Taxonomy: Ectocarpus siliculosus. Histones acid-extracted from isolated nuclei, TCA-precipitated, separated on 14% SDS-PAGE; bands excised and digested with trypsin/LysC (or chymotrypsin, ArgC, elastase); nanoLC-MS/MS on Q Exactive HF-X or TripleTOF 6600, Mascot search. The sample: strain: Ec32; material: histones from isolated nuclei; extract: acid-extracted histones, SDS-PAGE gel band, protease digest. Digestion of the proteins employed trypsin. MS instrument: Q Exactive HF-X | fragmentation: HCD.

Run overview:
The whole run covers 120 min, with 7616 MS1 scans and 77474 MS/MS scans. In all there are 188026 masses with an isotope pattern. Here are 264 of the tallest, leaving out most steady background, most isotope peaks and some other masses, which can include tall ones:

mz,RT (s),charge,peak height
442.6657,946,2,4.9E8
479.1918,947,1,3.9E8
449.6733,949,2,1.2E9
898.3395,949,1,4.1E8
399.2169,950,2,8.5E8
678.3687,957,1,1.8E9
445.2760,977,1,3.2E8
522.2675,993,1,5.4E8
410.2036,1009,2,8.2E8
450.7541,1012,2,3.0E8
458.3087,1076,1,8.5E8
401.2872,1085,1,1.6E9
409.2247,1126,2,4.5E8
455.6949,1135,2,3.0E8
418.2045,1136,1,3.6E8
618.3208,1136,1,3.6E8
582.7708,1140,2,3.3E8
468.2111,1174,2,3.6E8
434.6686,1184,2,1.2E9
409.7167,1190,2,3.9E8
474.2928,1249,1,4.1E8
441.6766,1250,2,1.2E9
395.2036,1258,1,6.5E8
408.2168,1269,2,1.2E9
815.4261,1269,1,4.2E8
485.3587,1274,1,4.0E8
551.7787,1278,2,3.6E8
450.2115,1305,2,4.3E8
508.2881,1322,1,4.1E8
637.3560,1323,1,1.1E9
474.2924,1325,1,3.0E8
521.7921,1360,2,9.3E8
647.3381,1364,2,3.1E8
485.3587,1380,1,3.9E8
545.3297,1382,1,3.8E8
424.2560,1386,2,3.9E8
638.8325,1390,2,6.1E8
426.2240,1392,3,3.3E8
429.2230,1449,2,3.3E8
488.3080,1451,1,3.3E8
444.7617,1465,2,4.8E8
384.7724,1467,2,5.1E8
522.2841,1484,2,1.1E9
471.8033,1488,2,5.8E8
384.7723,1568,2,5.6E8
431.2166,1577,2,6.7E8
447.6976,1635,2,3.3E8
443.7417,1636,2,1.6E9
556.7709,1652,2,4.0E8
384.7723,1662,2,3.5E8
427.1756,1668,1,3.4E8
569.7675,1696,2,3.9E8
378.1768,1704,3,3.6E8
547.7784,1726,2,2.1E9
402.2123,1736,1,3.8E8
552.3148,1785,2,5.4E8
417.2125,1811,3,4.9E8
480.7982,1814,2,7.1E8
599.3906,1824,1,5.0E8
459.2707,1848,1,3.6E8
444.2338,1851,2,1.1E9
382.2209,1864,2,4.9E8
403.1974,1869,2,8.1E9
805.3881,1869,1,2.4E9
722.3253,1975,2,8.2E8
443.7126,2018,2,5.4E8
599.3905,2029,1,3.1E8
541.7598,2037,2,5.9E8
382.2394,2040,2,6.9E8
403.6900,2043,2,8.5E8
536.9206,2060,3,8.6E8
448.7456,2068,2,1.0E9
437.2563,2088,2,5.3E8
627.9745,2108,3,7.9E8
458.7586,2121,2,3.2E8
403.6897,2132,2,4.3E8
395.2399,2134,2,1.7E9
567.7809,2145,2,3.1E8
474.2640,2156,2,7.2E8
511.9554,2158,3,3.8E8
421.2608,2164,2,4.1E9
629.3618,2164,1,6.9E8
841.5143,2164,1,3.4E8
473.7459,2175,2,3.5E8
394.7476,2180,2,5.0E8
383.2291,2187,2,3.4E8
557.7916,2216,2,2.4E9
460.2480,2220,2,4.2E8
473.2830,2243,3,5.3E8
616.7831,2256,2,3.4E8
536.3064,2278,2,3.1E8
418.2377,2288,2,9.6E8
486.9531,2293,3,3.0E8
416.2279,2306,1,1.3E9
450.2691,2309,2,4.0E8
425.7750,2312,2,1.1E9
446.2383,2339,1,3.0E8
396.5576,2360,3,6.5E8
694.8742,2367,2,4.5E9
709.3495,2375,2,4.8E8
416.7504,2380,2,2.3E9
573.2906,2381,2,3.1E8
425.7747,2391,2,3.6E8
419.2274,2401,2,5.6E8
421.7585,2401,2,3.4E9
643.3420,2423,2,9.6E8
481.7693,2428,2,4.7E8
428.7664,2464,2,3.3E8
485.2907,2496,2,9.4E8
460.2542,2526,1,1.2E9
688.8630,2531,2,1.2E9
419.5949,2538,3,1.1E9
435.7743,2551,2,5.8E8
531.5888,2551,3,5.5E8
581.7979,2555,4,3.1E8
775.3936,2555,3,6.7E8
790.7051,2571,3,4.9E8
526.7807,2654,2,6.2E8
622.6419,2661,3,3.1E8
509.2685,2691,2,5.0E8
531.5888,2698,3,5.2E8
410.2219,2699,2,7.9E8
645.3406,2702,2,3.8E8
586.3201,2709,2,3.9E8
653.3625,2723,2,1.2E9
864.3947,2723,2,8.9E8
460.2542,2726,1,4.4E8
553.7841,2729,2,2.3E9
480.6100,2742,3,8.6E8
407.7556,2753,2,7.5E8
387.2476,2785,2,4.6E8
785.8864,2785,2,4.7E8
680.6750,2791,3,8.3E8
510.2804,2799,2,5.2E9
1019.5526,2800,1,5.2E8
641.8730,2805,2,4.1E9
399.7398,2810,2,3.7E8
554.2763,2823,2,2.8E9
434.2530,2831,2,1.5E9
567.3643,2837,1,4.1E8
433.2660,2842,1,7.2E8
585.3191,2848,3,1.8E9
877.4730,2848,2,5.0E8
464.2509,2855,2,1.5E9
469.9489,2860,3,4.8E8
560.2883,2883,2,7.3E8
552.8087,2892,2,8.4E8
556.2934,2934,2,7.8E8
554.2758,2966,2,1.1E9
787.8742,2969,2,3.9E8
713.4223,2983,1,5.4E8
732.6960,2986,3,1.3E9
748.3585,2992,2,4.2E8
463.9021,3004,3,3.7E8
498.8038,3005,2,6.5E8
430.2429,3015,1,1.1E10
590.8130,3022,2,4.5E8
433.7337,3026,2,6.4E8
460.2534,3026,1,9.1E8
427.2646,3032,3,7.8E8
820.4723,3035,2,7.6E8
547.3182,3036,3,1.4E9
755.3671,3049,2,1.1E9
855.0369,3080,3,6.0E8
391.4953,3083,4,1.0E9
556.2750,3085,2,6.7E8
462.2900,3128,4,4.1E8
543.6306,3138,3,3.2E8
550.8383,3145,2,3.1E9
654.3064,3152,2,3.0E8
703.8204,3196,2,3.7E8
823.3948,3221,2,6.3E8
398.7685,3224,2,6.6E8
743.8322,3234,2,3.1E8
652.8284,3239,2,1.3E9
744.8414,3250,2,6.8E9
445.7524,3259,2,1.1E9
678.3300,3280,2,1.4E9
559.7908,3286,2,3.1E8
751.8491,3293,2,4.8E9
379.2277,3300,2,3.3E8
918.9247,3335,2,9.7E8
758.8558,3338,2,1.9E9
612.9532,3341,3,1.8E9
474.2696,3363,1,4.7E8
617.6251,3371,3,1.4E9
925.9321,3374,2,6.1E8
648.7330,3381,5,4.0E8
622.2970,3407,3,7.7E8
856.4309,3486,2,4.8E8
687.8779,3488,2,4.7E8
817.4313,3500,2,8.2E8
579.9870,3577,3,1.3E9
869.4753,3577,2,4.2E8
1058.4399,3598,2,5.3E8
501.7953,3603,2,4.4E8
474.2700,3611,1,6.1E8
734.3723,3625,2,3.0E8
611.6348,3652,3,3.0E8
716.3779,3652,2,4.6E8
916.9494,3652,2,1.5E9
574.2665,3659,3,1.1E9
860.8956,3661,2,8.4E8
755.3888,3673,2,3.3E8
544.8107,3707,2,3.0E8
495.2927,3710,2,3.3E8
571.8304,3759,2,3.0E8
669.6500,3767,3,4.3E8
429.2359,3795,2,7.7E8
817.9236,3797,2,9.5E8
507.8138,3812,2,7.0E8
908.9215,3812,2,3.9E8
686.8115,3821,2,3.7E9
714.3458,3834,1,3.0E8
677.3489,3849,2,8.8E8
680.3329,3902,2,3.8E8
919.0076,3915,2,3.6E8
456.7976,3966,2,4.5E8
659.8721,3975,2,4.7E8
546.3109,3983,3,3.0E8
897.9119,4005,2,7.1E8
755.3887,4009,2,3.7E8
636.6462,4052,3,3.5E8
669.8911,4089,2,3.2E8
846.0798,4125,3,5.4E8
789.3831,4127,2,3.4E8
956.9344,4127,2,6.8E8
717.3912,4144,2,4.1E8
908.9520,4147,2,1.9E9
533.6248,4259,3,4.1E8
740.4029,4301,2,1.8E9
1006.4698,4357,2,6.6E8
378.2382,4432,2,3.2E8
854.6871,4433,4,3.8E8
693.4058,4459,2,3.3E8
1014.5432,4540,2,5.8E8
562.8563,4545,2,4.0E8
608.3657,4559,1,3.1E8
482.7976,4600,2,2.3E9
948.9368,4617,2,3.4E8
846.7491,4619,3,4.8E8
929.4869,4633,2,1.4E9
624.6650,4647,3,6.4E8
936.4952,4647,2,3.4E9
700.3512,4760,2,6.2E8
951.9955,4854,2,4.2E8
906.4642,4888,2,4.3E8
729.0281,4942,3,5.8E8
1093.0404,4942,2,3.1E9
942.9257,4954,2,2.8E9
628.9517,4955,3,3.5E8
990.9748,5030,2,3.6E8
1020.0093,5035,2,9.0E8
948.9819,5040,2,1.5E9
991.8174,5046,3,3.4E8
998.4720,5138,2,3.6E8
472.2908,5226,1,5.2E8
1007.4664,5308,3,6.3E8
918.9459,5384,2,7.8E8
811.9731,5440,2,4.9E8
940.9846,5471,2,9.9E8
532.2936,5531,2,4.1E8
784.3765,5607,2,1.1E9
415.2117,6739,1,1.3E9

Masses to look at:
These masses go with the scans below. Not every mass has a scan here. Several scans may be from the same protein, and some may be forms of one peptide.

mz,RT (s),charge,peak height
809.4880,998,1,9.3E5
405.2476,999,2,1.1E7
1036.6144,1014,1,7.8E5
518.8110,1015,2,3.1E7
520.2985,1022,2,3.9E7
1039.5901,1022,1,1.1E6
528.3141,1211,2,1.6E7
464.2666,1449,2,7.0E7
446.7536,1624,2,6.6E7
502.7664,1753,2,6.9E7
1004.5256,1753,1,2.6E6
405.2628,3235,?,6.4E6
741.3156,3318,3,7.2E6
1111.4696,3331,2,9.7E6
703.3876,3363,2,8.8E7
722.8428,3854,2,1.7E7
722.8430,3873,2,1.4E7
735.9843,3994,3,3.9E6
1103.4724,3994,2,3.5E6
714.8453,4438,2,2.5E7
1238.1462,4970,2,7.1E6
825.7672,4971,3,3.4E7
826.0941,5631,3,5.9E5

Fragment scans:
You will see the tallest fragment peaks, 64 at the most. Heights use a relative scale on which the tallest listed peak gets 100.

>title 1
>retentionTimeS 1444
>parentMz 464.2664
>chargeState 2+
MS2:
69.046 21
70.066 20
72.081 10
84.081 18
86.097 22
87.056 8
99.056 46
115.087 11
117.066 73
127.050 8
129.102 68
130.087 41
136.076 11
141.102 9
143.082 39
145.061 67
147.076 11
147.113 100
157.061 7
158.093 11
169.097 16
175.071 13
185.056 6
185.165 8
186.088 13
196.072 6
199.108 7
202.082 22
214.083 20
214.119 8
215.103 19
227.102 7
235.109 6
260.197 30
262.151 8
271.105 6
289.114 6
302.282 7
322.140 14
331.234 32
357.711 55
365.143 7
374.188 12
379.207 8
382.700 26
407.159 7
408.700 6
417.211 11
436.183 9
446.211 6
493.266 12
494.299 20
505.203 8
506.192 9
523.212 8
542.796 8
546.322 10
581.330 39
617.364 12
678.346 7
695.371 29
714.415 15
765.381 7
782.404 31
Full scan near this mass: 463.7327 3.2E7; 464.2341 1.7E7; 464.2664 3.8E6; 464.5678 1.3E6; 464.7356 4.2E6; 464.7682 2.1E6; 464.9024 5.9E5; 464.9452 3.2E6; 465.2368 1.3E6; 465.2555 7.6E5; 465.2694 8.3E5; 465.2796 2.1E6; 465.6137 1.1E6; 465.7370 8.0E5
Hits:
* AAAPAAVAASK (medium, 80%)
* other (very low, 20%)
Source protein: Uncharacterized protein (Esi_0231_0015, D7FSC2), if the peptide is right
Peak assignments:
imm P: 70.066
imm V: 72.081
imm K-NH3: 84.081
a2: 115.087
y1-H2O: 129.102
y1-NH3: 130.087
b2: 143.082
y1: 147.113
b3: 214.119
y8²⁺: 357.711
y6: 546.322
y7: 617.364
y8: 714.415
Probable co-eluting peptide: GSSNSYAIK [z=2] - b2 145.061, y2 260.197, y3 331.234, y4 494.299, y5 581.330, y6 695.371, y7 782.404

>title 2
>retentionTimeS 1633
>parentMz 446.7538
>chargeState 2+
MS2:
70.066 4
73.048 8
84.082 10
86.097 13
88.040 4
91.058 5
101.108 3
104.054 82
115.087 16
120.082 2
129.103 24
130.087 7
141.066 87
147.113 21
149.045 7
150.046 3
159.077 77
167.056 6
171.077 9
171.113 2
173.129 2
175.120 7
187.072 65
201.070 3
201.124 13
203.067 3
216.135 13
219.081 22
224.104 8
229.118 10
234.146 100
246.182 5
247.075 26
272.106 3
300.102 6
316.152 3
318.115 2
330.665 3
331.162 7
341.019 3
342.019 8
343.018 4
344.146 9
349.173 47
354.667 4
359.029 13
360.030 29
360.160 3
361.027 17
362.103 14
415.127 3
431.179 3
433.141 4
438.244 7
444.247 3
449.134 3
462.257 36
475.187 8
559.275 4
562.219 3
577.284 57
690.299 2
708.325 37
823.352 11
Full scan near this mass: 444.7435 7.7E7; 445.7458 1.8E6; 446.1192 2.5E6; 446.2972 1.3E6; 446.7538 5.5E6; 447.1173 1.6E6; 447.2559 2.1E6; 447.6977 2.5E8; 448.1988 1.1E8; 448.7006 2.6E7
Hits:
* RTELFAR (very low, 35%)
* other (medium, 65%)
Source protein: Uncharacterized protein (Esi_0231_0015, D7FSC2), if the peptide is right
Peak assignments:
imm L/I: 86.097
imm F: 120.082
y1: 175.120
prec-NH3²⁺: 438.244
Probable co-eluting peptide: ADMDIDSK [z=2] - y1 147.113, b2 187.072, y2 234.146, y3 349.173, b4 433.141, y4 462.257, y5 577.284, y6 708.325, y7 823.352

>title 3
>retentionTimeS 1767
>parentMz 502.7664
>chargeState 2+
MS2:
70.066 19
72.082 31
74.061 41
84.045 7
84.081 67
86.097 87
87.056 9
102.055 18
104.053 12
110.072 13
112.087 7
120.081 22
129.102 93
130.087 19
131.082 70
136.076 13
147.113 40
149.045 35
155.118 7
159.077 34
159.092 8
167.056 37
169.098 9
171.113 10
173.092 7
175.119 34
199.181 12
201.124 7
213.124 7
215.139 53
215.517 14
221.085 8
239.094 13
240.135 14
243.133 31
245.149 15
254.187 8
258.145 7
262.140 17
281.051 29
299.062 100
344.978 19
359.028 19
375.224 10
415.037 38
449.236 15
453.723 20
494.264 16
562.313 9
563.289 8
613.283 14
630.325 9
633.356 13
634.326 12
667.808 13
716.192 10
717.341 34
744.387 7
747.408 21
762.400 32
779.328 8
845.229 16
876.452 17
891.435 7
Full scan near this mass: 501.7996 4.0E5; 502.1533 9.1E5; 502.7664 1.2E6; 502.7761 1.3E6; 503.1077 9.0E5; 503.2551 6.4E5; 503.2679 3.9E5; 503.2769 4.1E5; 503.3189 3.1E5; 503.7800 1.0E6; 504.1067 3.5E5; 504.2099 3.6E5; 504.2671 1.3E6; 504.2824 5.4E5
Hits:
* LEEALGSASK (high, 99%)
Source protein: Uncharacterized protein (Esi_0231_0015, D7FSC2)
Peak assignments:
imm E-H2O: 84.045
imm K-NH3: 84.081
imm L/I: 86.097
imm E: 102.055
y1-H2O: 129.102
y1-NH3: 130.087
y1: 147.113
a2: 215.139
internal LGS-H2O: 240.135
b2: 243.133
internal LGS: 258.145
y5: 449.236
y6: 562.313
y7: 633.356
y8-H2O: 744.387
y8: 762.400
y9: 891.435

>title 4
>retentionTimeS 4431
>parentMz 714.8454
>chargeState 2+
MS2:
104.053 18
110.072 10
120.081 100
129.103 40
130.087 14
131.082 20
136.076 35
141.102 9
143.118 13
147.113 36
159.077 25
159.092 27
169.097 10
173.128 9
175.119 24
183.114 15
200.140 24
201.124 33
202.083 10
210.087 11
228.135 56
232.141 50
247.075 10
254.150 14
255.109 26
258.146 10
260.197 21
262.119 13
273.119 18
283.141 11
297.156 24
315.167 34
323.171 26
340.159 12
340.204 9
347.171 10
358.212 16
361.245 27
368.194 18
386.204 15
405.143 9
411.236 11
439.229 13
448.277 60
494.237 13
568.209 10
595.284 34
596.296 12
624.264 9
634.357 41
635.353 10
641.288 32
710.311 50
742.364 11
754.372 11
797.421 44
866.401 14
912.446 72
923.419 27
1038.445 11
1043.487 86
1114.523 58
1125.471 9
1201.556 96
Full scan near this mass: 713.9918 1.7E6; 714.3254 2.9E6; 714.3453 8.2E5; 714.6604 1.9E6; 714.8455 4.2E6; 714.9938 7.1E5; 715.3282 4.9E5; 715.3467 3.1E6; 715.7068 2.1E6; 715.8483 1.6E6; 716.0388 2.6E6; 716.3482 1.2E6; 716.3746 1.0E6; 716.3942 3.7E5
Hits:
* GGISAMDYWSTLK (high, 99%)
Source protein: Uncharacterized protein (Esi_0231_0015, D7FSC2)
Peak assignments:
imm M: 104.053
y1-H2O: 129.103
y1-NH3: 130.087
internal SA-CO: 131.082
imm Y: 136.076
y1: 147.113
internal SA: 159.077
imm W: 159.092
internal IS-CO: 173.128
internal IS-H2O: 183.114
a3: 200.140
internal IS: 201.124
b3: 228.135
internal MD: 247.075
internal GIS: 258.146
y2: 260.197
b4-H2O: 297.156
b4: 315.167
y3: 361.245
b5-H2O: 368.194
b5: 386.204
internal SAMD: 405.143
y4: 448.277
y5: 634.357
y6: 797.421
y7: 912.446
y8: 1043.487
y9: 1114.523
y10: 1201.556

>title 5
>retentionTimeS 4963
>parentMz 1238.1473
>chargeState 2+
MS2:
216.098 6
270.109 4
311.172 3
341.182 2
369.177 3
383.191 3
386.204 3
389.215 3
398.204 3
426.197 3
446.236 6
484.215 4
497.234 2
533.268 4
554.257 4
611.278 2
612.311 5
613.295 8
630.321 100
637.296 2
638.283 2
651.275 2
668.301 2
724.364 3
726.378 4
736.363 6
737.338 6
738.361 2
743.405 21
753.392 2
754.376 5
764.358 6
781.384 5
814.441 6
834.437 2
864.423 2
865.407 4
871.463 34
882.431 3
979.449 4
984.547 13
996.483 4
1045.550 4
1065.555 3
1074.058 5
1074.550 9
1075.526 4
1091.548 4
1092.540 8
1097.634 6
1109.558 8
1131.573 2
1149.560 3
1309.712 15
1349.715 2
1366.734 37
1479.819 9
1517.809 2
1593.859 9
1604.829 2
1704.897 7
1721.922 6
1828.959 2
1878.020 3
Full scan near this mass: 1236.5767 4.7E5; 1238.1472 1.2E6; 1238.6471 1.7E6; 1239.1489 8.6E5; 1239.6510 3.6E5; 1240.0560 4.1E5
Hits:
* NTLGPDGVQNLGPDIIGALPSGNQK (high, 99%)
Source protein: Uncharacterized protein (Esi_0231_0015, D7FSC2)
Peak assignments:
b2: 216.098
internal GPD: 270.109
b3-H2O: 311.172
b4-NH3: 369.177
internal LGPD: 383.191
b4: 386.204
y3: 389.215
y4: 446.236
internal PSGNQ: 484.215
internal PDGVQ: 497.234
y5: 533.268
internal PDGVQN: 611.278
y6-H2O: 612.311
y6-NH3: 613.295
y6: 630.321
b7-H2O: 637.296
b7-NH3: 638.283
y7-NH3: 726.378
b8-H2O: 736.363
y7: 743.405
b8: 754.376
y8: 814.441
b9-H2O: 864.423
b9-NH3: 865.407
y9: 871.463
b9: 882.431
b10-NH3: 979.449
y10: 984.547
b10: 996.483
y21²⁺: 1045.550
y22-NH3²⁺: 1065.555
y22²⁺: 1074.058
b11-H2O: 1091.548
b11-NH3: 1092.540
y11: 1097.634
b11: 1109.558
b12-NH3: 1149.560
y13: 1309.712
y14-NH3: 1349.715
y14: 1366.734
y15: 1479.819
y16: 1593.859
b16: 1604.829
y17-NH3: 1704.897
y17: 1721.922
b19-NH3: 1828.959
y19: 1878.020

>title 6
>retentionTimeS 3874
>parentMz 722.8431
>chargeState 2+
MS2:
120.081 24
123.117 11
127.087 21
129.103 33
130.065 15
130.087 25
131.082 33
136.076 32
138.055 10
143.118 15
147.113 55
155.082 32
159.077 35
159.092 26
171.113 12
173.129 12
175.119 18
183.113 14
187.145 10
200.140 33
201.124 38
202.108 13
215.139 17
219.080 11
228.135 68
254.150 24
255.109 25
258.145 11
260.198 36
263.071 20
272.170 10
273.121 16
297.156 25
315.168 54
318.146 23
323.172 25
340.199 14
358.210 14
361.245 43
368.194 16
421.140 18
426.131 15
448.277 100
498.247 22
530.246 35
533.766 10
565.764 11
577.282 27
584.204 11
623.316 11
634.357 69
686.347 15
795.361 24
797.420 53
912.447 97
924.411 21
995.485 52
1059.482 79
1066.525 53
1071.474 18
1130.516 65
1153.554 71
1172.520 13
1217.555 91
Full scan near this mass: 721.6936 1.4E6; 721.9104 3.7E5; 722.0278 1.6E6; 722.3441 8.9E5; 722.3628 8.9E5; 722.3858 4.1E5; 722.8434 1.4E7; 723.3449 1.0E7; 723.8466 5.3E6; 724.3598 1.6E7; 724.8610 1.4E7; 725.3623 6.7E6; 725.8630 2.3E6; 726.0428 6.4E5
Relative to scan 4, this peptide measures about 16.00 Da heavier. The peaks in common include that scan's b4, y1, y2, y3, y4, y5, y6 and y7. Shifted by that mass: scan 4's y8 to 1059.482, y9 to 1130.516, y10 to 1217.555.
Hits:
* GGISAM[Oxidation]DYWSTLK (high, 99%)
Source protein: Uncharacterized protein (Esi_0231_0015, D7FSC2)
Peak assignments:
y1-H2O: 129.103
y1-NH3: 130.087
imm Y: 136.076
internal GI-CO: 143.118
y1: 147.113
imm W: 159.092
internal GI: 171.113
internal IS-CO: 173.129
internal IS-H2O: 183.113
internal TL-CO: 187.145
a3: 200.140
internal IS: 201.124
internal TL: 215.139
internal AM[Oxidation]: 219.080
b3: 228.135
internal GIS: 258.145
y2: 260.198
internal M[Oxidation]D: 263.071
b4-H2O: 297.156
b4: 315.168
y3: 361.245
b5-H2O: 368.194
internal SAM[Oxidation]D: 421.140
internal M[Oxidation]DY: 426.131
y4: 448.277
y8-CH4SO²⁺: 498.247
y8²⁺: 530.246
y9-CH4SO²⁺: 533.766
y9²⁺: 565.764
y5: 634.357
y6: 797.420
y7: 912.447
y8-CH4SO: 995.485
y8: 1059.482
y9-CH4SO: 1066.525
y9: 1130.516
y10-CH4SO: 1153.554
y10: 1217.555
Probable co-eluting peptide: GTLTFEGDATFER [z=2] - b2 159.077, y1 175.119, y5 623.316, y7 795.361, y8 924.411, y9 1071.474, y10 1172.520

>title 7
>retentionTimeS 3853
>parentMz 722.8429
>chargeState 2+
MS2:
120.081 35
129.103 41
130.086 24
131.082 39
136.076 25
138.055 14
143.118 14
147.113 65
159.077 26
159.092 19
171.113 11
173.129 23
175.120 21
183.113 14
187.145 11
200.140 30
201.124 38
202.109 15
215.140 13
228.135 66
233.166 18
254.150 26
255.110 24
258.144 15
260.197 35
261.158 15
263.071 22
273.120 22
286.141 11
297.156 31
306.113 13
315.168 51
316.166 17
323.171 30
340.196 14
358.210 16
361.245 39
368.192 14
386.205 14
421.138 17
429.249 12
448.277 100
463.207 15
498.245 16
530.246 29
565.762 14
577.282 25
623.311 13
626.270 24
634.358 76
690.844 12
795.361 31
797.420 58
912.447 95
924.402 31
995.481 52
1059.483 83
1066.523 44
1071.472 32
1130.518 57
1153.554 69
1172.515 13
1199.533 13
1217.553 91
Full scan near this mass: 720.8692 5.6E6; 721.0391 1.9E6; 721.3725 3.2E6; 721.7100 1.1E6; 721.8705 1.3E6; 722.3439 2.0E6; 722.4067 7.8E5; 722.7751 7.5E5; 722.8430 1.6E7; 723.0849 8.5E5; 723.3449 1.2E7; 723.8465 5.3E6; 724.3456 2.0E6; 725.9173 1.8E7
The same precursor as scan 6 and at about the same time. Recurring here: scan 6's y5, y6, y7, y8, y8²⁺, y9, y9²⁺ and y10.
Hits:
* GGISAM[Oxidation]DYWSTLK (high, 99%)
Source protein: Uncharacterized protein (Esi_0231_0015, D7FSC2)
Peak assignments:
y1-H2O: 129.103
y1-NH3: 130.086
internal SA-CO: 131.082
imm Y: 136.076
internal GI-CO: 143.118
y1: 147.113
internal SA: 159.077
imm W: 159.092
internal GI: 171.113
internal IS-CO: 173.129
internal IS-H2O: 183.113
internal TL-CO: 187.145
a3: 200.140
internal IS: 201.124
internal TL: 215.140
b3: 228.135
internal GIS: 258.144
y2: 260.197
internal M[Oxidation]D: 263.071
b4-H2O: 297.156
internal SAM[Oxidation]: 306.113
b4: 315.168
a5: 358.210
y3: 361.245
b5-H2O: 368.192
b5: 386.205
internal SAM[Oxidation]D: 421.138
y4: 448.277
y8-CH4SO²⁺: 498.245
y8²⁺: 530.246
y9²⁺: 565.762
y5: 634.358
prec-CH4SO²⁺: 690.844
y6: 797.420
y7: 912.447
y8-CH4SO: 995.481
y8: 1059.483
y9-CH4SO: 1066.523
y9: 1130.518
y10-CH4SO: 1153.554
y10-H2O: 1199.533
y10: 1217.553

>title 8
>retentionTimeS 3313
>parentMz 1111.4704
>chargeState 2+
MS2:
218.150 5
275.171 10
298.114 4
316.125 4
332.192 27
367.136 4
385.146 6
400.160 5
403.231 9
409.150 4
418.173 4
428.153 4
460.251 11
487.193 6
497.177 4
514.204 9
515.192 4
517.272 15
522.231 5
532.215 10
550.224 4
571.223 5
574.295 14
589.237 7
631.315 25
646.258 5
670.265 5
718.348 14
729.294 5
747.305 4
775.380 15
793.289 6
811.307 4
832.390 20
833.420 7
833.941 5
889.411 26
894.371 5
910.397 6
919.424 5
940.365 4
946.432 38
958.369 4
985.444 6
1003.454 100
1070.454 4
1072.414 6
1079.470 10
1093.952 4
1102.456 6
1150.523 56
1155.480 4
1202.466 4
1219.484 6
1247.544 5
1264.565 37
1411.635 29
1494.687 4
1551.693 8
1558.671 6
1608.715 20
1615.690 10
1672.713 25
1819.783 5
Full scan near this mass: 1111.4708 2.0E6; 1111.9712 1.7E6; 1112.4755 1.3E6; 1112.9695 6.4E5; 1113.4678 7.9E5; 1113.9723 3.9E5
Hits:
* GGGGSSFGGM[Oxidation]FNFGGGGGSGGGGAGGAK (high, 99%)
Source protein: Uncharacterized protein (Esi_0231_0015, D7FSC2)
Peak assignments:
y2: 218.150
y3: 275.171
b5-H2O: 298.114
b5: 316.125
y4: 332.192
b6-H2O: 385.146
y5: 403.231
y6: 460.251
y7: 517.272
a7: 522.231
b7-H2O: 532.215
b7: 550.224
y8: 574.295
b8-H2O: 589.237
y9: 631.315
b9-H2O: 646.258
y10: 718.348
b10-CH4SO: 747.305
b10-H2O: 793.289
b10: 811.307
y12: 832.390
y13: 889.411
b11-CH4SO: 894.371
y22²⁺: 910.397
b11-H2O: 940.365
y14: 946.432
b11: 958.369
y15-H2O: 985.444
y15: 1003.454
b12: 1072.414
prec-CH4SO²⁺: 1079.470
prec-H2O²⁺: 1102.456
y16: 1150.523
b13-CH4SO: 1155.480
b13-NH3: 1202.466
b13: 1219.484
y17-NH3: 1247.544
y17: 1264.565
y18: 1411.635
y20-CH4SO: 1551.693
y19: 1558.671
y21-CH4SO: 1608.715
y20: 1615.690
y21: 1672.713
y22: 1819.783

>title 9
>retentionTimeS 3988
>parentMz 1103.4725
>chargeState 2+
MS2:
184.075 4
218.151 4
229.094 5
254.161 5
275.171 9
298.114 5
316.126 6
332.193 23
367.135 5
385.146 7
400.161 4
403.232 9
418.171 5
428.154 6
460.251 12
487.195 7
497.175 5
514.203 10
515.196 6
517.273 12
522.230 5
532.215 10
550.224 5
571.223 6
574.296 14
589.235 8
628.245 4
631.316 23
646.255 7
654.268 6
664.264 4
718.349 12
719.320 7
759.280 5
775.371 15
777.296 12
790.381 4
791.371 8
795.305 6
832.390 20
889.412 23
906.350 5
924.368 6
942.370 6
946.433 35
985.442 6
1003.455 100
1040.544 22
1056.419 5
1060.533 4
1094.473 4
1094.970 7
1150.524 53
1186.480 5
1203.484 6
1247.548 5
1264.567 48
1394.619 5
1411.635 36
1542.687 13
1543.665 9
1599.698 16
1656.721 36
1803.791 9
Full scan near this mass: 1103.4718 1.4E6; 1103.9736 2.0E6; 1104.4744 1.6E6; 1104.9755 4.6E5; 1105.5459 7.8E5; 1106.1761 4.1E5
Against scan 8, the neutral mass is about 16.00 Da lighter. Shared peaks include that scan's y10, y12, y13, y14, y15, y16, y17 and y18. Shifted by that mass: that scan's b10 to 795.305, b11 to 942.370, b12 to 1056.419, b13 to 1203.484, y19 to 1542.687.
Hits:
* GGGGSSFGGMFNFGGGGGSGGGGAGGAK (high, 99%)
Source protein: Uncharacterized protein (Esi_0231_0015, D7FSC2)
Peak assignments:
y2: 218.151
b4: 229.094
y3: 275.171
b5-H2O: 298.114
b5: 316.126
y4: 332.193
b6-H2O: 385.146
y5: 403.232
y6: 460.251
y7: 517.273
a7: 522.230
b7-H2O: 532.215
b7: 550.224
y8: 574.296
b8-H2O: 589.235
y9: 631.316
b9-H2O: 646.255
b9: 664.264
y10: 718.349
y11: 775.371
b10-H2O: 777.296
b10: 795.305
y12: 832.390
y13: 889.412
b11-H2O: 924.368
b11: 942.370
y14: 946.433
y15-H2O: 985.442
y15: 1003.455
b12: 1056.419
prec-H2O²⁺: 1094.473
prec-H2O²⁺ M+1: 1094.970
y16: 1150.524
b13: 1203.484
y17-NH3: 1247.548
y17: 1264.567
y18-NH3: 1394.619
y18: 1411.635
y19: 1542.687
y20: 1599.698
y21: 1656.721
y22: 1803.791

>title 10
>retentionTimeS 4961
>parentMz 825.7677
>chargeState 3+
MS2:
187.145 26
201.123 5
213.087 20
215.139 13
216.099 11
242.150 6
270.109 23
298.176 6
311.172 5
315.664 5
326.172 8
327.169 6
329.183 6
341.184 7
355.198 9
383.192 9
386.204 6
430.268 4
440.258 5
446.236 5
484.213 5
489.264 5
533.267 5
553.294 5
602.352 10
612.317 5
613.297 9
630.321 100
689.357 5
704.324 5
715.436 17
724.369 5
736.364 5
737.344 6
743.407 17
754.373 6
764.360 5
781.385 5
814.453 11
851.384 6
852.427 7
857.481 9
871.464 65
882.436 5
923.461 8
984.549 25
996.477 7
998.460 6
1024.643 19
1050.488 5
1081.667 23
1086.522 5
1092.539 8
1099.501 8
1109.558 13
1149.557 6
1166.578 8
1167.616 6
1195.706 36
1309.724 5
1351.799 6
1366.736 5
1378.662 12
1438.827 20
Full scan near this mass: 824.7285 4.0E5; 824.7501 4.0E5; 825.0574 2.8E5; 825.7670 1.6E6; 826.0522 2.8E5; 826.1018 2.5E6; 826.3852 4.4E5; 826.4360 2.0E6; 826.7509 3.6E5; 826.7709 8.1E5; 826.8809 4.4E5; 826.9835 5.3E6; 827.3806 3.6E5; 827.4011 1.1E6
The same neutral mass as scan 5, at another charge and at about the same time. Recurring here: that scan's y4, y5, y6, y7, y9, y10, y13 and y14.
Hits:
* NTLGPDGVQNLGPDIIGALPSGNQK (high, 99%)
Source protein: Uncharacterized protein (Esi_0231_0015, D7FSC2)
Peak assignments:
internal TL-CO: 187.145
internal PD: 213.087
internal TL: 215.139
b2: 216.099
internal IGA: 242.150
internal GPD: 270.109
internal LPS: 298.176
b3-H2O: 311.172
y6²⁺: 315.664
internal PDI: 326.172
b3: 329.183
internal LPSG: 355.198
internal LGPD: 383.192
b4: 386.204
y4: 446.236
internal PSGNQ: 484.213
y5: 533.267
y6-H2O: 612.317
y6-NH3: 613.297
y6: 630.321
b8-H2O: 736.364
b8-NH3: 737.344
y7: 743.407
b8: 754.373
y9: 871.464
b9: 882.436
y10: 984.549
b10: 996.477
b11-NH3: 1092.539
b11: 1109.558
b12-NH3: 1149.557
b12: 1166.578
y13: 1309.724
y14: 1366.736
b14: 1378.662

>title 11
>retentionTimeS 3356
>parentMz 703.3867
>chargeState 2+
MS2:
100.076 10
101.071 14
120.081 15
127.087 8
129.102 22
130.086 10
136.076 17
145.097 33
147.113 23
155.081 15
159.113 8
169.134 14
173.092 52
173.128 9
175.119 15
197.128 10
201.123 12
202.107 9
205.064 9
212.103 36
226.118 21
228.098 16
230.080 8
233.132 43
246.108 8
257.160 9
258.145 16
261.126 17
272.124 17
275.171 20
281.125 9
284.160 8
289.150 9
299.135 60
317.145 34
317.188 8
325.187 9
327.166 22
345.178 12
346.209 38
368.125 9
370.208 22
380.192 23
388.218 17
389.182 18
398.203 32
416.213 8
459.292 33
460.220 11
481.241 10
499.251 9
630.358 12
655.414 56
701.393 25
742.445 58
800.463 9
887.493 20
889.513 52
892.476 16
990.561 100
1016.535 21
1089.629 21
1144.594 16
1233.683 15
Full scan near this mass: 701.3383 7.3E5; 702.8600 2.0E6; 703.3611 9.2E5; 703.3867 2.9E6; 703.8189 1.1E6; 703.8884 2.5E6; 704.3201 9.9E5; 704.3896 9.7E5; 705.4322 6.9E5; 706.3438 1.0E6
Hits:
* ATGSVTFSPVLAQK (high, 99%)
Source protein: Uncharacterized protein (Esi_0231_0015, D7FSC2)
Peak assignments:
imm Q: 101.071
imm F: 120.081
y1-H2O: 129.102
y1-NH3: 130.086
a2: 145.097
y1: 147.113
b2-H2O: 155.081
internal PV-CO: 169.134
b2: 173.092
internal VT-CO: 173.128
internal PV: 197.128
internal VT: 201.123
b3-H2O: 212.103
internal TGS-H2O: 228.098
internal TGS: 246.108
y2-H2O: 257.160
y2-NH3: 258.145
y2: 275.171
internal SPV: 284.160
a4: 289.150
b4-H2O: 299.135
b4: 317.145
internal TGSV: 345.178
y3: 346.209
a5: 388.218
b5-H2O: 398.203
b5: 416.213
y4: 459.292
b6-H2O: 499.251
y6: 655.414
y7: 742.445
y8: 889.513
y9: 990.561
y10: 1089.629
y12: 1233.683
Probable co-eluting peptide: M[Oxidation]LQESVAAELAAR [z=2] - y1 175.119, b2 261.126, b3 389.182, y6 630.358, y7 701.393, y8 800.463, y9 887.493, y10 1016.535, y11 1144.594

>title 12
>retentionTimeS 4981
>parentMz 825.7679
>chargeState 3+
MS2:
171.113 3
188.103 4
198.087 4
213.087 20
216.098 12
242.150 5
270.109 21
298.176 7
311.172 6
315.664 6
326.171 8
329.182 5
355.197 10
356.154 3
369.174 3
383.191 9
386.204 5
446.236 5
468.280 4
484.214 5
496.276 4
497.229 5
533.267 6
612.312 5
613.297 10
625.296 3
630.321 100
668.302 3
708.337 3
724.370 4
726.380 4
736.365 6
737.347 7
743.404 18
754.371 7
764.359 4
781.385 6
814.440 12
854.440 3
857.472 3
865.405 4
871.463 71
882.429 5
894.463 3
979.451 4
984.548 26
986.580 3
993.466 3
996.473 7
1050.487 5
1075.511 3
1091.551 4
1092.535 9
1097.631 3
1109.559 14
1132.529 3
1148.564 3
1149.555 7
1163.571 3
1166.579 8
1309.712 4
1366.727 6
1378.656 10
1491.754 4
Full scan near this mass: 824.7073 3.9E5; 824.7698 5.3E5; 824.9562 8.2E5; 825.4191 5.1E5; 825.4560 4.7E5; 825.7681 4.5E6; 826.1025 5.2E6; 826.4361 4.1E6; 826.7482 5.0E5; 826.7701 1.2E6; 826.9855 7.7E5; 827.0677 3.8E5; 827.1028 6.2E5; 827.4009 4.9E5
The same precursor as scan 10 and at about the same time. Recurring here: scan 10's y5, y6, y6²⁺, y7, y9, y10, y13 and y14.
Hits:
* NTLGPDGVQNLGPDIIGALPSGNQK (high, 99%)
Source protein: Uncharacterized protein (Esi_0231_0015, D7FSC2)
Peak assignments:
internal LG: 171.113
a2: 188.103
b2-H2O: 198.087
internal PD: 213.087
b2: 216.098
internal IGA: 242.150
internal GPD: 270.109
internal LPS: 298.176
b3-H2O: 311.172
y6²⁺: 315.664
internal PDI: 326.171
b3: 329.182
internal LPSG: 355.197
internal PSGN: 356.154
b4-NH3: 369.174
internal LGPD: 383.191
b4: 386.204
y4: 446.236
internal PSGNQ: 484.214
internal PDIIG: 496.276
y5: 533.267
y6-H2O: 612.312
y6-NH3: 613.297
y6: 630.321
y7-NH3: 726.380
b8-H2O: 736.365
b8-NH3: 737.347
y7: 743.404
b8: 754.371
y8: 814.440
y9-NH3: 854.440
b9-NH3: 865.405
y9: 871.463
b9: 882.429
b10-NH3: 979.451
y10: 984.548
b10: 996.473
b11-H2O: 1091.551
b11-NH3: 1092.535
y11: 1097.631
b11: 1109.559
b12-H2O: 1148.564
b12-NH3: 1149.555
b12: 1166.579
y13: 1309.712
y14: 1366.727
b14: 1378.656
b15: 1491.754

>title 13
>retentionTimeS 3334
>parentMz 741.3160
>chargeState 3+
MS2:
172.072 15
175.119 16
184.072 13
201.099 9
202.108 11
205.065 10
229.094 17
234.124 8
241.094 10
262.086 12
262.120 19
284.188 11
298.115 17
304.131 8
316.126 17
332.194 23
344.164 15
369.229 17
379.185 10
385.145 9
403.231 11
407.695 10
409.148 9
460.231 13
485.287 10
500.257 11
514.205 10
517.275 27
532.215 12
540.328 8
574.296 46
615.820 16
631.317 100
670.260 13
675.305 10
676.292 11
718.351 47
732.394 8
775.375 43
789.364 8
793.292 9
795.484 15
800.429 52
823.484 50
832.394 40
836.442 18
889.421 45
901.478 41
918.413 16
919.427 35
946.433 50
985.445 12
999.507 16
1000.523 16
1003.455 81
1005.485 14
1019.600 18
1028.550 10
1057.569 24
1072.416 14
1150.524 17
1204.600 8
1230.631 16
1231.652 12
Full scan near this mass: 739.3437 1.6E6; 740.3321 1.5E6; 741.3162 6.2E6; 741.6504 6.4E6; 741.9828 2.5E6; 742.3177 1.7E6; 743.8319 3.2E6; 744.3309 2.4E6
Same neutral mass as scan 8, at another charge and at about the same time. The peaks in common include that scan's y8, y9, y10, y12, y13, y14, y15 and y16.
Hits:
* GGGGSSFGGM[Oxidation]FNFGGGGGSGGGGAGGAK (high, 99%)
Source protein: Uncharacterized protein (Esi_0231_0015, D7FSC2)
Peak assignments:
b3: 172.072
a4: 201.099
internal GM[Oxidation]: 205.065
b4: 229.094
internal FN-CO: 234.124
internal GGM[Oxidation]: 262.086
internal FN: 262.120
b5-H2O: 298.115
b5: 316.126
y4: 332.194
y11-H2O²⁺: 379.185
b6-H2O: 385.145
y5: 403.231
y12-H2O²⁺: 407.695
y7: 517.275
b7-H2O: 532.215
y8: 574.296
y9: 631.317
y10: 718.351
y11: 775.375
b10-H2O: 793.292
y12: 832.394
y13: 889.421
y14: 946.433
y15-H2O: 985.445
y15: 1003.455
b12: 1072.416
y16: 1150.524

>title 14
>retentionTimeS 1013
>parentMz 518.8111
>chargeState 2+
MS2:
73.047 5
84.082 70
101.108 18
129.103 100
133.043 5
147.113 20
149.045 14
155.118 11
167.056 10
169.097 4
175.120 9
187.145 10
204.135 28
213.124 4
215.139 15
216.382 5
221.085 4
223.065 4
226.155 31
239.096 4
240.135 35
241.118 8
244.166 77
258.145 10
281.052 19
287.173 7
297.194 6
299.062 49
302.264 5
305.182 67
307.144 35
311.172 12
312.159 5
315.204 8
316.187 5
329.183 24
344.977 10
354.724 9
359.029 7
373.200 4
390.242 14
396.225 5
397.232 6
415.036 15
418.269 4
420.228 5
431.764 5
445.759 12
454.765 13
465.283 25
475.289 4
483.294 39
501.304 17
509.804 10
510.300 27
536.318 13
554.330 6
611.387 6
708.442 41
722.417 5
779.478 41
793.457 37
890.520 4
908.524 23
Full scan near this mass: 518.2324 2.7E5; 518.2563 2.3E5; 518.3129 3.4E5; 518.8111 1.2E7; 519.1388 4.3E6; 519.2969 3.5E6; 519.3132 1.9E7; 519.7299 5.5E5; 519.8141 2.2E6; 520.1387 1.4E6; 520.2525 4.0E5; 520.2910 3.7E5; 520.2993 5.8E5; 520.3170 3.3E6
Hits:
* KEAPKPAAPK (high, 99%)
Source protein: Uncharacterized protein (Esi_0231_0015, D7FSC2)
Peak assignments:
imm K-NH3: 84.082
a1: 101.108
y1-H2O: 129.103
y1: 147.113
internal AP: 169.097
y2-H2O: 226.155
b2-H2O: 240.135
b2-NH3: 241.118
y2: 244.166
b2: 258.145
y3-H2O: 297.194
b3-H2O: 311.172
b3-NH3: 312.159
y3: 315.204
b3: 329.183
y7²⁺: 354.724
y8²⁺: 390.242
b8²⁺: 397.232
b9²⁺: 445.759
y9²⁺: 454.765
internal PKPAA: 465.283
y5: 483.294
prec-H2O²⁺: 509.804
prec-NH3²⁺: 510.300
b5-H2O: 536.318
b5: 554.330
y6: 611.387
y7: 708.442
b7: 722.417
y8: 779.478
b8: 793.457
y9: 908.524

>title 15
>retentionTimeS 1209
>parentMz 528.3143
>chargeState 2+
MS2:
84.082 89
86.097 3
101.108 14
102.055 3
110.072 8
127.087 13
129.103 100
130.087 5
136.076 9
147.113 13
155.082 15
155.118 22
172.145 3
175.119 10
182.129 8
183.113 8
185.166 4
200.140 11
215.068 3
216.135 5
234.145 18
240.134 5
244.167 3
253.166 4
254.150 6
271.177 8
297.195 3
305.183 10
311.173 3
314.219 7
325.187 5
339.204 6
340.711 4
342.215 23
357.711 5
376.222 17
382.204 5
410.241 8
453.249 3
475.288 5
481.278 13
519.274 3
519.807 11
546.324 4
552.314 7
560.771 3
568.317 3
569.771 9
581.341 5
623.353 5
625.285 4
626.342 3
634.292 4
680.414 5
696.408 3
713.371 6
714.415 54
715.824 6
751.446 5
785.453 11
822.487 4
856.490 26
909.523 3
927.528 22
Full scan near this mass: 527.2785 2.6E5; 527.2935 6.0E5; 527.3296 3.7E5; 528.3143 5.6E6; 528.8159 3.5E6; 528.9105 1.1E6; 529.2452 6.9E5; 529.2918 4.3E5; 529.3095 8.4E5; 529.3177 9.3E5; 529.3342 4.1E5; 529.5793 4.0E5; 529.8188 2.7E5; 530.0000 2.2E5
Hits:
* KAAAPAAVAASK (high, 99%)
Source protein: Uncharacterized protein (Esi_0231_0015, D7FSC2)
Peak assignments:
imm K-NH3: 84.082
a1: 101.108
y1-H2O: 129.103
y1-NH3: 130.087
y1: 147.113
a2: 172.145
b2-H2O: 182.129
b2-NH3: 183.113
b2: 200.140
y2-H2O: 216.135
y2: 234.145
internal AAP: 240.134
b3-H2O: 253.166
b3-NH3: 254.150
b3: 271.177
y3: 305.183
internal AAAP: 311.173
a4: 314.219
b4-NH3: 325.187
internal PAAV: 339.204
b8²⁺: 340.711
b4: 342.215
y8²⁺: 357.711
y4: 376.222
internal PAAVA: 410.241
y5: 475.288
internal PAAVAA: 481.278
prec-NH3²⁺: 519.807
y6: 546.324
b7: 581.341
b8: 680.414
y8-H2O: 696.408
y8: 714.415
b9: 751.446
y9: 785.453
b10: 822.487
y10: 856.490
b11: 909.523
y11: 927.528

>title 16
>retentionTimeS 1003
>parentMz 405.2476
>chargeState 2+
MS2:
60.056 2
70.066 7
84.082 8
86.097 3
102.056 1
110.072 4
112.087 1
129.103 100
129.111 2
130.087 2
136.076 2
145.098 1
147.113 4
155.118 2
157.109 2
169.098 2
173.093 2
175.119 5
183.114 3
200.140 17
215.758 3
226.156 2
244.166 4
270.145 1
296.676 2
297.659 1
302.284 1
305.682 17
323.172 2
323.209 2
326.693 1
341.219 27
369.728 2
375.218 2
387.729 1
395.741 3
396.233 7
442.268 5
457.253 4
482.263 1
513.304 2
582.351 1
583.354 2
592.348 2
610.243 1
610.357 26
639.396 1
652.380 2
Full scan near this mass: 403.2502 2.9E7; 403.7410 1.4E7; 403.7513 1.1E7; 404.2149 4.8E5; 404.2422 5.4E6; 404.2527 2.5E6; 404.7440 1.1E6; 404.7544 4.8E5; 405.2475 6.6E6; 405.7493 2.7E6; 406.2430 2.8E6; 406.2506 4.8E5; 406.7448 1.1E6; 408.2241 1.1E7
Hits:
* AKPATPPK (high, 99%)
Source protein: Uncharacterized protein (Esi_0231_0015, D7FSC2)
Peak assignments:
imm P: 70.066
imm K-NH3: 84.082
y1-H2O: 129.103
y1-NH3: 130.087
internal AT-CO: 145.098
y1: 147.113
internal PA: 169.098
internal AT: 173.093
b2-NH3: 183.114
b2: 200.140
y2-H2O: 226.156
y2: 244.166
internal PAT: 270.145
y6-H2O²⁺: 296.676
y6²⁺: 305.682
y3-H2O: 323.209
y3: 341.219
y7²⁺: 369.728
y4: 442.268
y5: 513.304
y6-H2O: 592.348
y6: 610.357

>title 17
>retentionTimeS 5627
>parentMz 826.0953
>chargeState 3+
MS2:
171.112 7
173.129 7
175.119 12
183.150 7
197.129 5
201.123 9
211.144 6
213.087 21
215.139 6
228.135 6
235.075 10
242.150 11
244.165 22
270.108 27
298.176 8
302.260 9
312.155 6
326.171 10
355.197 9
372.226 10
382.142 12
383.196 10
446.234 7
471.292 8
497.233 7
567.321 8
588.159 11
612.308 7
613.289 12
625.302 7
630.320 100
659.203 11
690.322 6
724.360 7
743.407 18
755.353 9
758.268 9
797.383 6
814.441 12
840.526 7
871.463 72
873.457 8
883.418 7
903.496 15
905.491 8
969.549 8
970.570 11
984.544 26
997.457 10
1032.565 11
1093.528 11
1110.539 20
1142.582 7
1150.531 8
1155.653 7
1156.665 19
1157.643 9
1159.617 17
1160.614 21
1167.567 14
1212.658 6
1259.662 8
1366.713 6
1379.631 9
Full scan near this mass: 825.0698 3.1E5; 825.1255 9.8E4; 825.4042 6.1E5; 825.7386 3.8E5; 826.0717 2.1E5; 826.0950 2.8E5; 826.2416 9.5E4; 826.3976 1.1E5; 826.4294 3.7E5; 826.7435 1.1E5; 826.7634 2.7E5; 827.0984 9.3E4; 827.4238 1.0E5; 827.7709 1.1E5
Compared with scan 12, this peptide measures about 0.98 Da heavier. The peaks in common include scan 12's y4, y6, y7, y8, y9 and y10. Moved by the same mass: that scan's b8 to 755.353, b9 to 883.418, b10 to 997.457, b11 to 1110.539, b12 to 1167.567.
Hits:
* N[Deamidated]TLGPDGVQNLGPDIIGALPSGNQK (fairly high, 90%)
Source protein: Uncharacterized protein (Esi_0231_0015, D7FSC2)
Peak assignments:
internal LG: 171.112
internal LP-CO: 183.150
internal TL-H2O: 197.129
internal LP: 211.144
internal PD: 213.087
internal TL: 215.139
internal VQ: 228.135
internal IGA: 242.150
internal GPD: 270.108
internal LPS: 298.176
b3-H2O: 312.155
internal PDI: 326.171
internal LPSG: 355.197
y4: 446.234
internal PDGVQ: 497.233
y6-H2O: 612.308
y6-NH3: 613.289
y6: 630.320
y7: 743.407
b8: 755.353
y8: 814.441
y9: 871.463
b9: 883.418
y10: 984.544
b10: 997.457
b11: 1110.539
b12-NH3: 1150.531
b12: 1167.567
y12: 1212.658
b14: 1379.631

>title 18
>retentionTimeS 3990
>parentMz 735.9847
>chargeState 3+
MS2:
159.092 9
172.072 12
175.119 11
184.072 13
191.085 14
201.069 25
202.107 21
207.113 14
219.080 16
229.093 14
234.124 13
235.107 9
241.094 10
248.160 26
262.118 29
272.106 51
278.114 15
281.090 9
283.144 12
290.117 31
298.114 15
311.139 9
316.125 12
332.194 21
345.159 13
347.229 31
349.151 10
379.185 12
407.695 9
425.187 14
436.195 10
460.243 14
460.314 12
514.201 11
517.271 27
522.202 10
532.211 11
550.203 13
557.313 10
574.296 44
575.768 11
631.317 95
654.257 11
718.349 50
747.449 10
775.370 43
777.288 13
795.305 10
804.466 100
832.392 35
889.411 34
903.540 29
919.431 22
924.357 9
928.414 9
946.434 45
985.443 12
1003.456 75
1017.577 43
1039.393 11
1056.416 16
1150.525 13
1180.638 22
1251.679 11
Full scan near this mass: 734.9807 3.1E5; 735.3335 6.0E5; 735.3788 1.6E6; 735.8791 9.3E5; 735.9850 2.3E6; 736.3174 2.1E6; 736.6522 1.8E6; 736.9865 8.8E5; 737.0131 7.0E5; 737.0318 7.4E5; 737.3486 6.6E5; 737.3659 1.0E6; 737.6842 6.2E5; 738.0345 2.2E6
The same neutral mass as scan 9, at another charge and at about the same time. Shared peaks include that scan's y9, y10, y11, y12, y13, y14, y15 and y16.
Hits:
* GGGGSSFGGMFNFGGGGGSGGGGAGGAK (high, 99%)
Source protein: Uncharacterized protein (Esi_0231_0015, D7FSC2)
Peak assignments:
b3: 172.072
internal SF-CO: 207.113
b4: 229.093
internal FN-CO: 234.124
internal SF: 235.107
internal FN: 262.118
b5-H2O: 298.114
b5: 316.125
y4: 332.194
internal SFGG: 349.151
y11-H2O²⁺: 379.185
y12-H2O²⁺: 407.695
y7: 517.271
b7-H2O: 532.211
y8: 574.296
y16²⁺: 575.768
y9: 631.317
y10: 718.349
y11: 775.370
b10: 795.305
y12: 832.392
y13: 889.411
y14: 946.434
y15-H2O: 985.443
y15: 1003.456
b12-NH3: 1039.393
b12: 1056.416
y16: 1150.525

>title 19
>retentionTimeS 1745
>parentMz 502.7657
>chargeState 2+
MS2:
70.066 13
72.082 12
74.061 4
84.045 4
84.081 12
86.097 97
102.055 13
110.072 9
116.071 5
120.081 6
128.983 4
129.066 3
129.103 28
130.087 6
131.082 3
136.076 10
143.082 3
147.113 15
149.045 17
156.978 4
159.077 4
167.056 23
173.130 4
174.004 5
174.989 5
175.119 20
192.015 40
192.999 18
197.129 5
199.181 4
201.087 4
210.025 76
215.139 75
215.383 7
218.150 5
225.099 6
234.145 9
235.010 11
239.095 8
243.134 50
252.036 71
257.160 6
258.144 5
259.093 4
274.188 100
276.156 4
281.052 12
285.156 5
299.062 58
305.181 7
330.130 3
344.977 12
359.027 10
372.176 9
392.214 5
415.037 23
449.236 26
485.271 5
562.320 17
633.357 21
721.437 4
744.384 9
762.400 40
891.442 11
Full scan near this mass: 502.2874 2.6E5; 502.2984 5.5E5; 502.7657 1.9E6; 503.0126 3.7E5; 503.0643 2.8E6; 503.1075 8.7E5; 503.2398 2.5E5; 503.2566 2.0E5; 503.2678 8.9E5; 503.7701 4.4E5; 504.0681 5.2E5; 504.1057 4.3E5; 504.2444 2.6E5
The same precursor as scan 3 and at about the same time. Shared peaks include scan 3's b2, y1, y5, y6, y7, y8 and y9.
Hits:
* LEEALGSASK (high, 99%)
Source protein: Uncharacterized protein (Esi_0231_0015, D7FSC2)
Peak assignments:
imm E-H2O: 84.045
imm K-NH3: 84.081
imm L/I: 86.097
imm E: 102.055
y1-H2O: 129.103
y1-NH3: 130.087
y1: 147.113
a2: 215.139
y2: 234.145
b2: 243.134
internal LGS: 258.144
y3: 305.181
internal EEA: 330.130
b3: 372.176
y4: 392.214
y5: 449.236
y6: 562.320
y7: 633.357
y8-H2O: 744.384
y8: 762.400
y9: 891.442

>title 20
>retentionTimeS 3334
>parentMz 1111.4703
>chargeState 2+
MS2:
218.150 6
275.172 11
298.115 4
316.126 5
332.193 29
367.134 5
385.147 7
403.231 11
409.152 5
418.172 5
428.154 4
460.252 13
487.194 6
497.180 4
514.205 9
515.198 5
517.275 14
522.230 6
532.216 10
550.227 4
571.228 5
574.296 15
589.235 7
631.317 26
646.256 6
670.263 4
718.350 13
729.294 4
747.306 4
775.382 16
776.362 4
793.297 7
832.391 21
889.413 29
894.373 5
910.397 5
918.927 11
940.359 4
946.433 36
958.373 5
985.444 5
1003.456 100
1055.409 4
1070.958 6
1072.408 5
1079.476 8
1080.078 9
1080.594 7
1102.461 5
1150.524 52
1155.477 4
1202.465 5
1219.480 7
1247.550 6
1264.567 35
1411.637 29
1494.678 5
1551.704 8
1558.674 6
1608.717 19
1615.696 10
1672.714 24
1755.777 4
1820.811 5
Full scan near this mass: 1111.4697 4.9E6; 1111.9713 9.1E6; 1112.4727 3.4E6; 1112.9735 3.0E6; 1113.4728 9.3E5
The same neutral mass as scan 13, at another charge and at about the same time. The peaks in common include scan 13's y8, y9, y10, y12, y13, y14, y15 and y16.
Hits:
* GGGGSSFGGM[Oxidation]FNFGGGGGSGGGGAGGAK (high, 99%)
Source protein: Uncharacterized protein (Esi_0231_0015, D7FSC2)
Peak assignments:
y2: 218.150
y3: 275.172
b5-H2O: 298.115
b5: 316.126
y4: 332.193
b6-H2O: 385.147
y5: 403.231
internal M[Oxidation]FN: 409.152
y6: 460.252
y7: 517.275
a7: 522.230
b7-H2O: 532.216
b7: 550.227
y8: 574.296
b8-H2O: 589.235
y9: 631.317
b9-H2O: 646.256
y10: 718.350
b10-CH4SO: 747.306
b10-H2O: 793.297
y12: 832.391
y13: 889.413
b11-CH4SO: 894.373
y22²⁺: 910.397
b11-H2O: 940.359
y14: 946.433
b11: 958.373
y15-H2O: 985.444
y15: 1003.456
b12: 1072.408
prec-CH4SO²⁺: 1079.476
prec-H2O²⁺: 1102.461
y16: 1150.524
b13-NH3: 1202.465
b13: 1219.480
y17-NH3: 1247.550
y17: 1264.567
y18: 1411.637
y19-CH4SO: 1494.678
y20-CH4SO: 1551.704
y19: 1558.674
y21-CH4SO: 1608.717
y20: 1615.696
y21: 1672.714
y22-CH4SO: 1755.777

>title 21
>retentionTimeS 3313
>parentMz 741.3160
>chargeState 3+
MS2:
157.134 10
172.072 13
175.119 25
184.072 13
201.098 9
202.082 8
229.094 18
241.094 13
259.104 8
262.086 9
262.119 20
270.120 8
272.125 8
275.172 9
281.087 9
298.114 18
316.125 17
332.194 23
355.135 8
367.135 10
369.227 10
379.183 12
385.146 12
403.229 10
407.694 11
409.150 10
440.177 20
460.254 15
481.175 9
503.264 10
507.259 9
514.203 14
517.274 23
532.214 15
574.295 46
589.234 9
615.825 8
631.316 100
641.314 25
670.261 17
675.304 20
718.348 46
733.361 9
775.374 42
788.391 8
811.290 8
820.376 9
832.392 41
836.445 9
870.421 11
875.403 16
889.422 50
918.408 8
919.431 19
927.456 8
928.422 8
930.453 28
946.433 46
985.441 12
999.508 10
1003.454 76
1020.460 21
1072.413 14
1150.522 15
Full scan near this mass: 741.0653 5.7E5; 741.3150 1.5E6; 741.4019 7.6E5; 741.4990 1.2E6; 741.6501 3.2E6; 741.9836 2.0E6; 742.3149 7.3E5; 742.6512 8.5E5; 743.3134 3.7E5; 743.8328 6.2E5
The same precursor as scan 13 and at about the same time. Recurring here: that scan's y9, y10, y11, y12, y13, y14, y15 and y16.
Hits:
* GGGGSSFGGM[Oxidation]FNFGGGGGSGGGGAGGAK (high, 99%)
Source protein: Uncharacterized protein (Esi_0231_0015, D7FSC2)
Peak assignments:
b3: 172.072
internal GGS-H2O: 184.072
a4: 201.098
internal GGS: 202.082
b4: 229.094
internal GGGS: 259.104
internal GGM[Oxidation]: 262.086
internal FN: 262.119
y3: 275.172
b5-H2O: 298.114
b5: 316.125
y4: 332.194
y11-H2O²⁺: 379.183
b6-H2O: 385.146
y5: 403.229
y12-H2O²⁺: 407.694
y6: 460.254
y7: 517.274
b7-H2O: 532.214
y8: 574.295
b8-H2O: 589.234
y9: 631.316
y10: 718.348
y11: 775.374
y12: 832.392
y13: 889.422
y14-H2O: 928.422
y14: 946.433
y15-H2O: 985.441
y15: 1003.454
b12: 1072.413
y16: 1150.522

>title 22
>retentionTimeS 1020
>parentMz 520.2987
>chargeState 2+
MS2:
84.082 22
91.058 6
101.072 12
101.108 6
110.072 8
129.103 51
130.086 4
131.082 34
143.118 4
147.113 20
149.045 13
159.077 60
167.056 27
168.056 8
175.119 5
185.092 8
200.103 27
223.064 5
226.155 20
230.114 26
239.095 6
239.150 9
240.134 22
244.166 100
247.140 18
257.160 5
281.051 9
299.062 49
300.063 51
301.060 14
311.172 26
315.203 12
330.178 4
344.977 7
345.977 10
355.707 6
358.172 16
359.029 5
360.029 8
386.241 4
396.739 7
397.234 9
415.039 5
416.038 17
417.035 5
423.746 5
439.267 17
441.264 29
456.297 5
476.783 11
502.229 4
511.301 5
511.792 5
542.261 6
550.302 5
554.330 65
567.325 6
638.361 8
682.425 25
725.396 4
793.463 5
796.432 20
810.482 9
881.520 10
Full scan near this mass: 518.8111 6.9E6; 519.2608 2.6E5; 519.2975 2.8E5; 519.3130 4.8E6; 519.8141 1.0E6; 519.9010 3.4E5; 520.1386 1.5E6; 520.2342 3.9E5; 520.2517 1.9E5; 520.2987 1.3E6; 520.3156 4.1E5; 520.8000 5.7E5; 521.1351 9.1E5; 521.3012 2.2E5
Hits:
* SAAQKPAAAPK (high, 99%)
Source protein: Uncharacterized protein (Esi_0231_0015, D7FSC2)
Peak assignments:
imm K-NH3: 84.082
imm Q: 101.072
imm K: 101.108
y1-H2O: 129.103
y1-NH3: 130.086
a2: 131.082
y1: 147.113
b2: 159.077
internal AQ: 200.103
y2-H2O: 226.155
b3: 230.114
internal PAA: 240.134
y2: 244.166
internal QK: 257.160
internal PAAA: 311.172
y3: 315.203
a4: 330.178
b4: 358.172
y4: 386.241
y8-NH3²⁺: 397.234
y9²⁺: 441.264
y10²⁺: 476.783
y6: 554.330
y7: 682.425
b8: 725.396
y8-NH3: 793.463
b9: 796.432
y8: 810.482
y9: 881.520

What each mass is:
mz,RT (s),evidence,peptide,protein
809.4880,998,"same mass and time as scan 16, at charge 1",AKPATPPK,Uncharacterized protein (D7FSC2)
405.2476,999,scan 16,AKPATPPK,Uncharacterized protein (D7FSC2)
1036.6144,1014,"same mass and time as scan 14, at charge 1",KEAPKPAAPK,Uncharacterized protein (D7FSC2)
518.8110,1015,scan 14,KEAPKPAAPK,Uncharacterized protein (D7FSC2)
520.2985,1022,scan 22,SAAQKPAAAPK,Uncharacterized protein (D7FSC2)
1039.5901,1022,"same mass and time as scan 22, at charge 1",SAAQKPAAAPK,Uncharacterized protein (D7FSC2)
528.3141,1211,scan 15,KAAAPAAVAASK,Uncharacterized protein (D7FSC2)
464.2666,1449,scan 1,AAAPAAVAASK (uncertain),"Uncharacterized protein (D7FSC2), if the peptide is right"
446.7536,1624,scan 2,RTELFAR (only a guess),"Uncharacterized protein (D7FSC2), if the peptide is right"
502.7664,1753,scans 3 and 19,LEEALGSASK,Uncharacterized protein (D7FSC2)
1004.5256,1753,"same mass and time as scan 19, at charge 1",LEEALGSASK,Uncharacterized protein (D7FSC2)
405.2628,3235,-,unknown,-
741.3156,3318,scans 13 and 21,GGGGSSFGGM[Oxidation]FNFGGGGGSGGGGAGGAK,Uncharacterized protein (D7FSC2)
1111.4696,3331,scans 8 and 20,GGGGSSFGGM[Oxidation]FNFGGGGGSGGGGAGGAK,Uncharacterized protein (D7FSC2)
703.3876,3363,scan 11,ATGSVTFSPVLAQK,Uncharacterized protein (D7FSC2)
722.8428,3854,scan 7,GGISAM[Oxidation]DYWSTLK,Uncharacterized protein (D7FSC2)
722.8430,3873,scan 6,GGISAM[Oxidation]DYWSTLK,Uncharacterized protein (D7FSC2)
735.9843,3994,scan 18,GGGGSSFGGMFNFGGGGGSGGGGAGGAK,Uncharacterized protein (D7FSC2)
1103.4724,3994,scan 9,GGGGSSFGGMFNFGGGGGSGGGGAGGAK,Uncharacterized protein (D7FSC2)
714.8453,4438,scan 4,GGISAMDYWSTLK,Uncharacterized protein (D7FSC2)
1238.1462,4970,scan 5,NTLGPDGVQNLGPDIIGALPSGNQK,Uncharacterized protein (D7FSC2)
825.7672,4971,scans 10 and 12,NTLGPDGVQNLGPDIIGALPSGNQK,Uncharacterized protein (D7FSC2)
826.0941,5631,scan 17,N[Deamidated]TLGPDGVQNLGPDIIGALPSGNQK,Uncharacterized protein (D7FSC2)

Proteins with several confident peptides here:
- Scans 3, 4, 5, 6, 7, 8, 9, 10, 11, 12, 13, 14, 15, 16, 17, 18, 19, 20, 21 and 22: 9 peptides of Uncharacterized protein (Esi_0231_0015, D7FSC2). These scans cover residues 490-520, 527-554, 564-573, 609-632 and 646-683 of its 693 residues. Scans 1 and 2 may belong here too.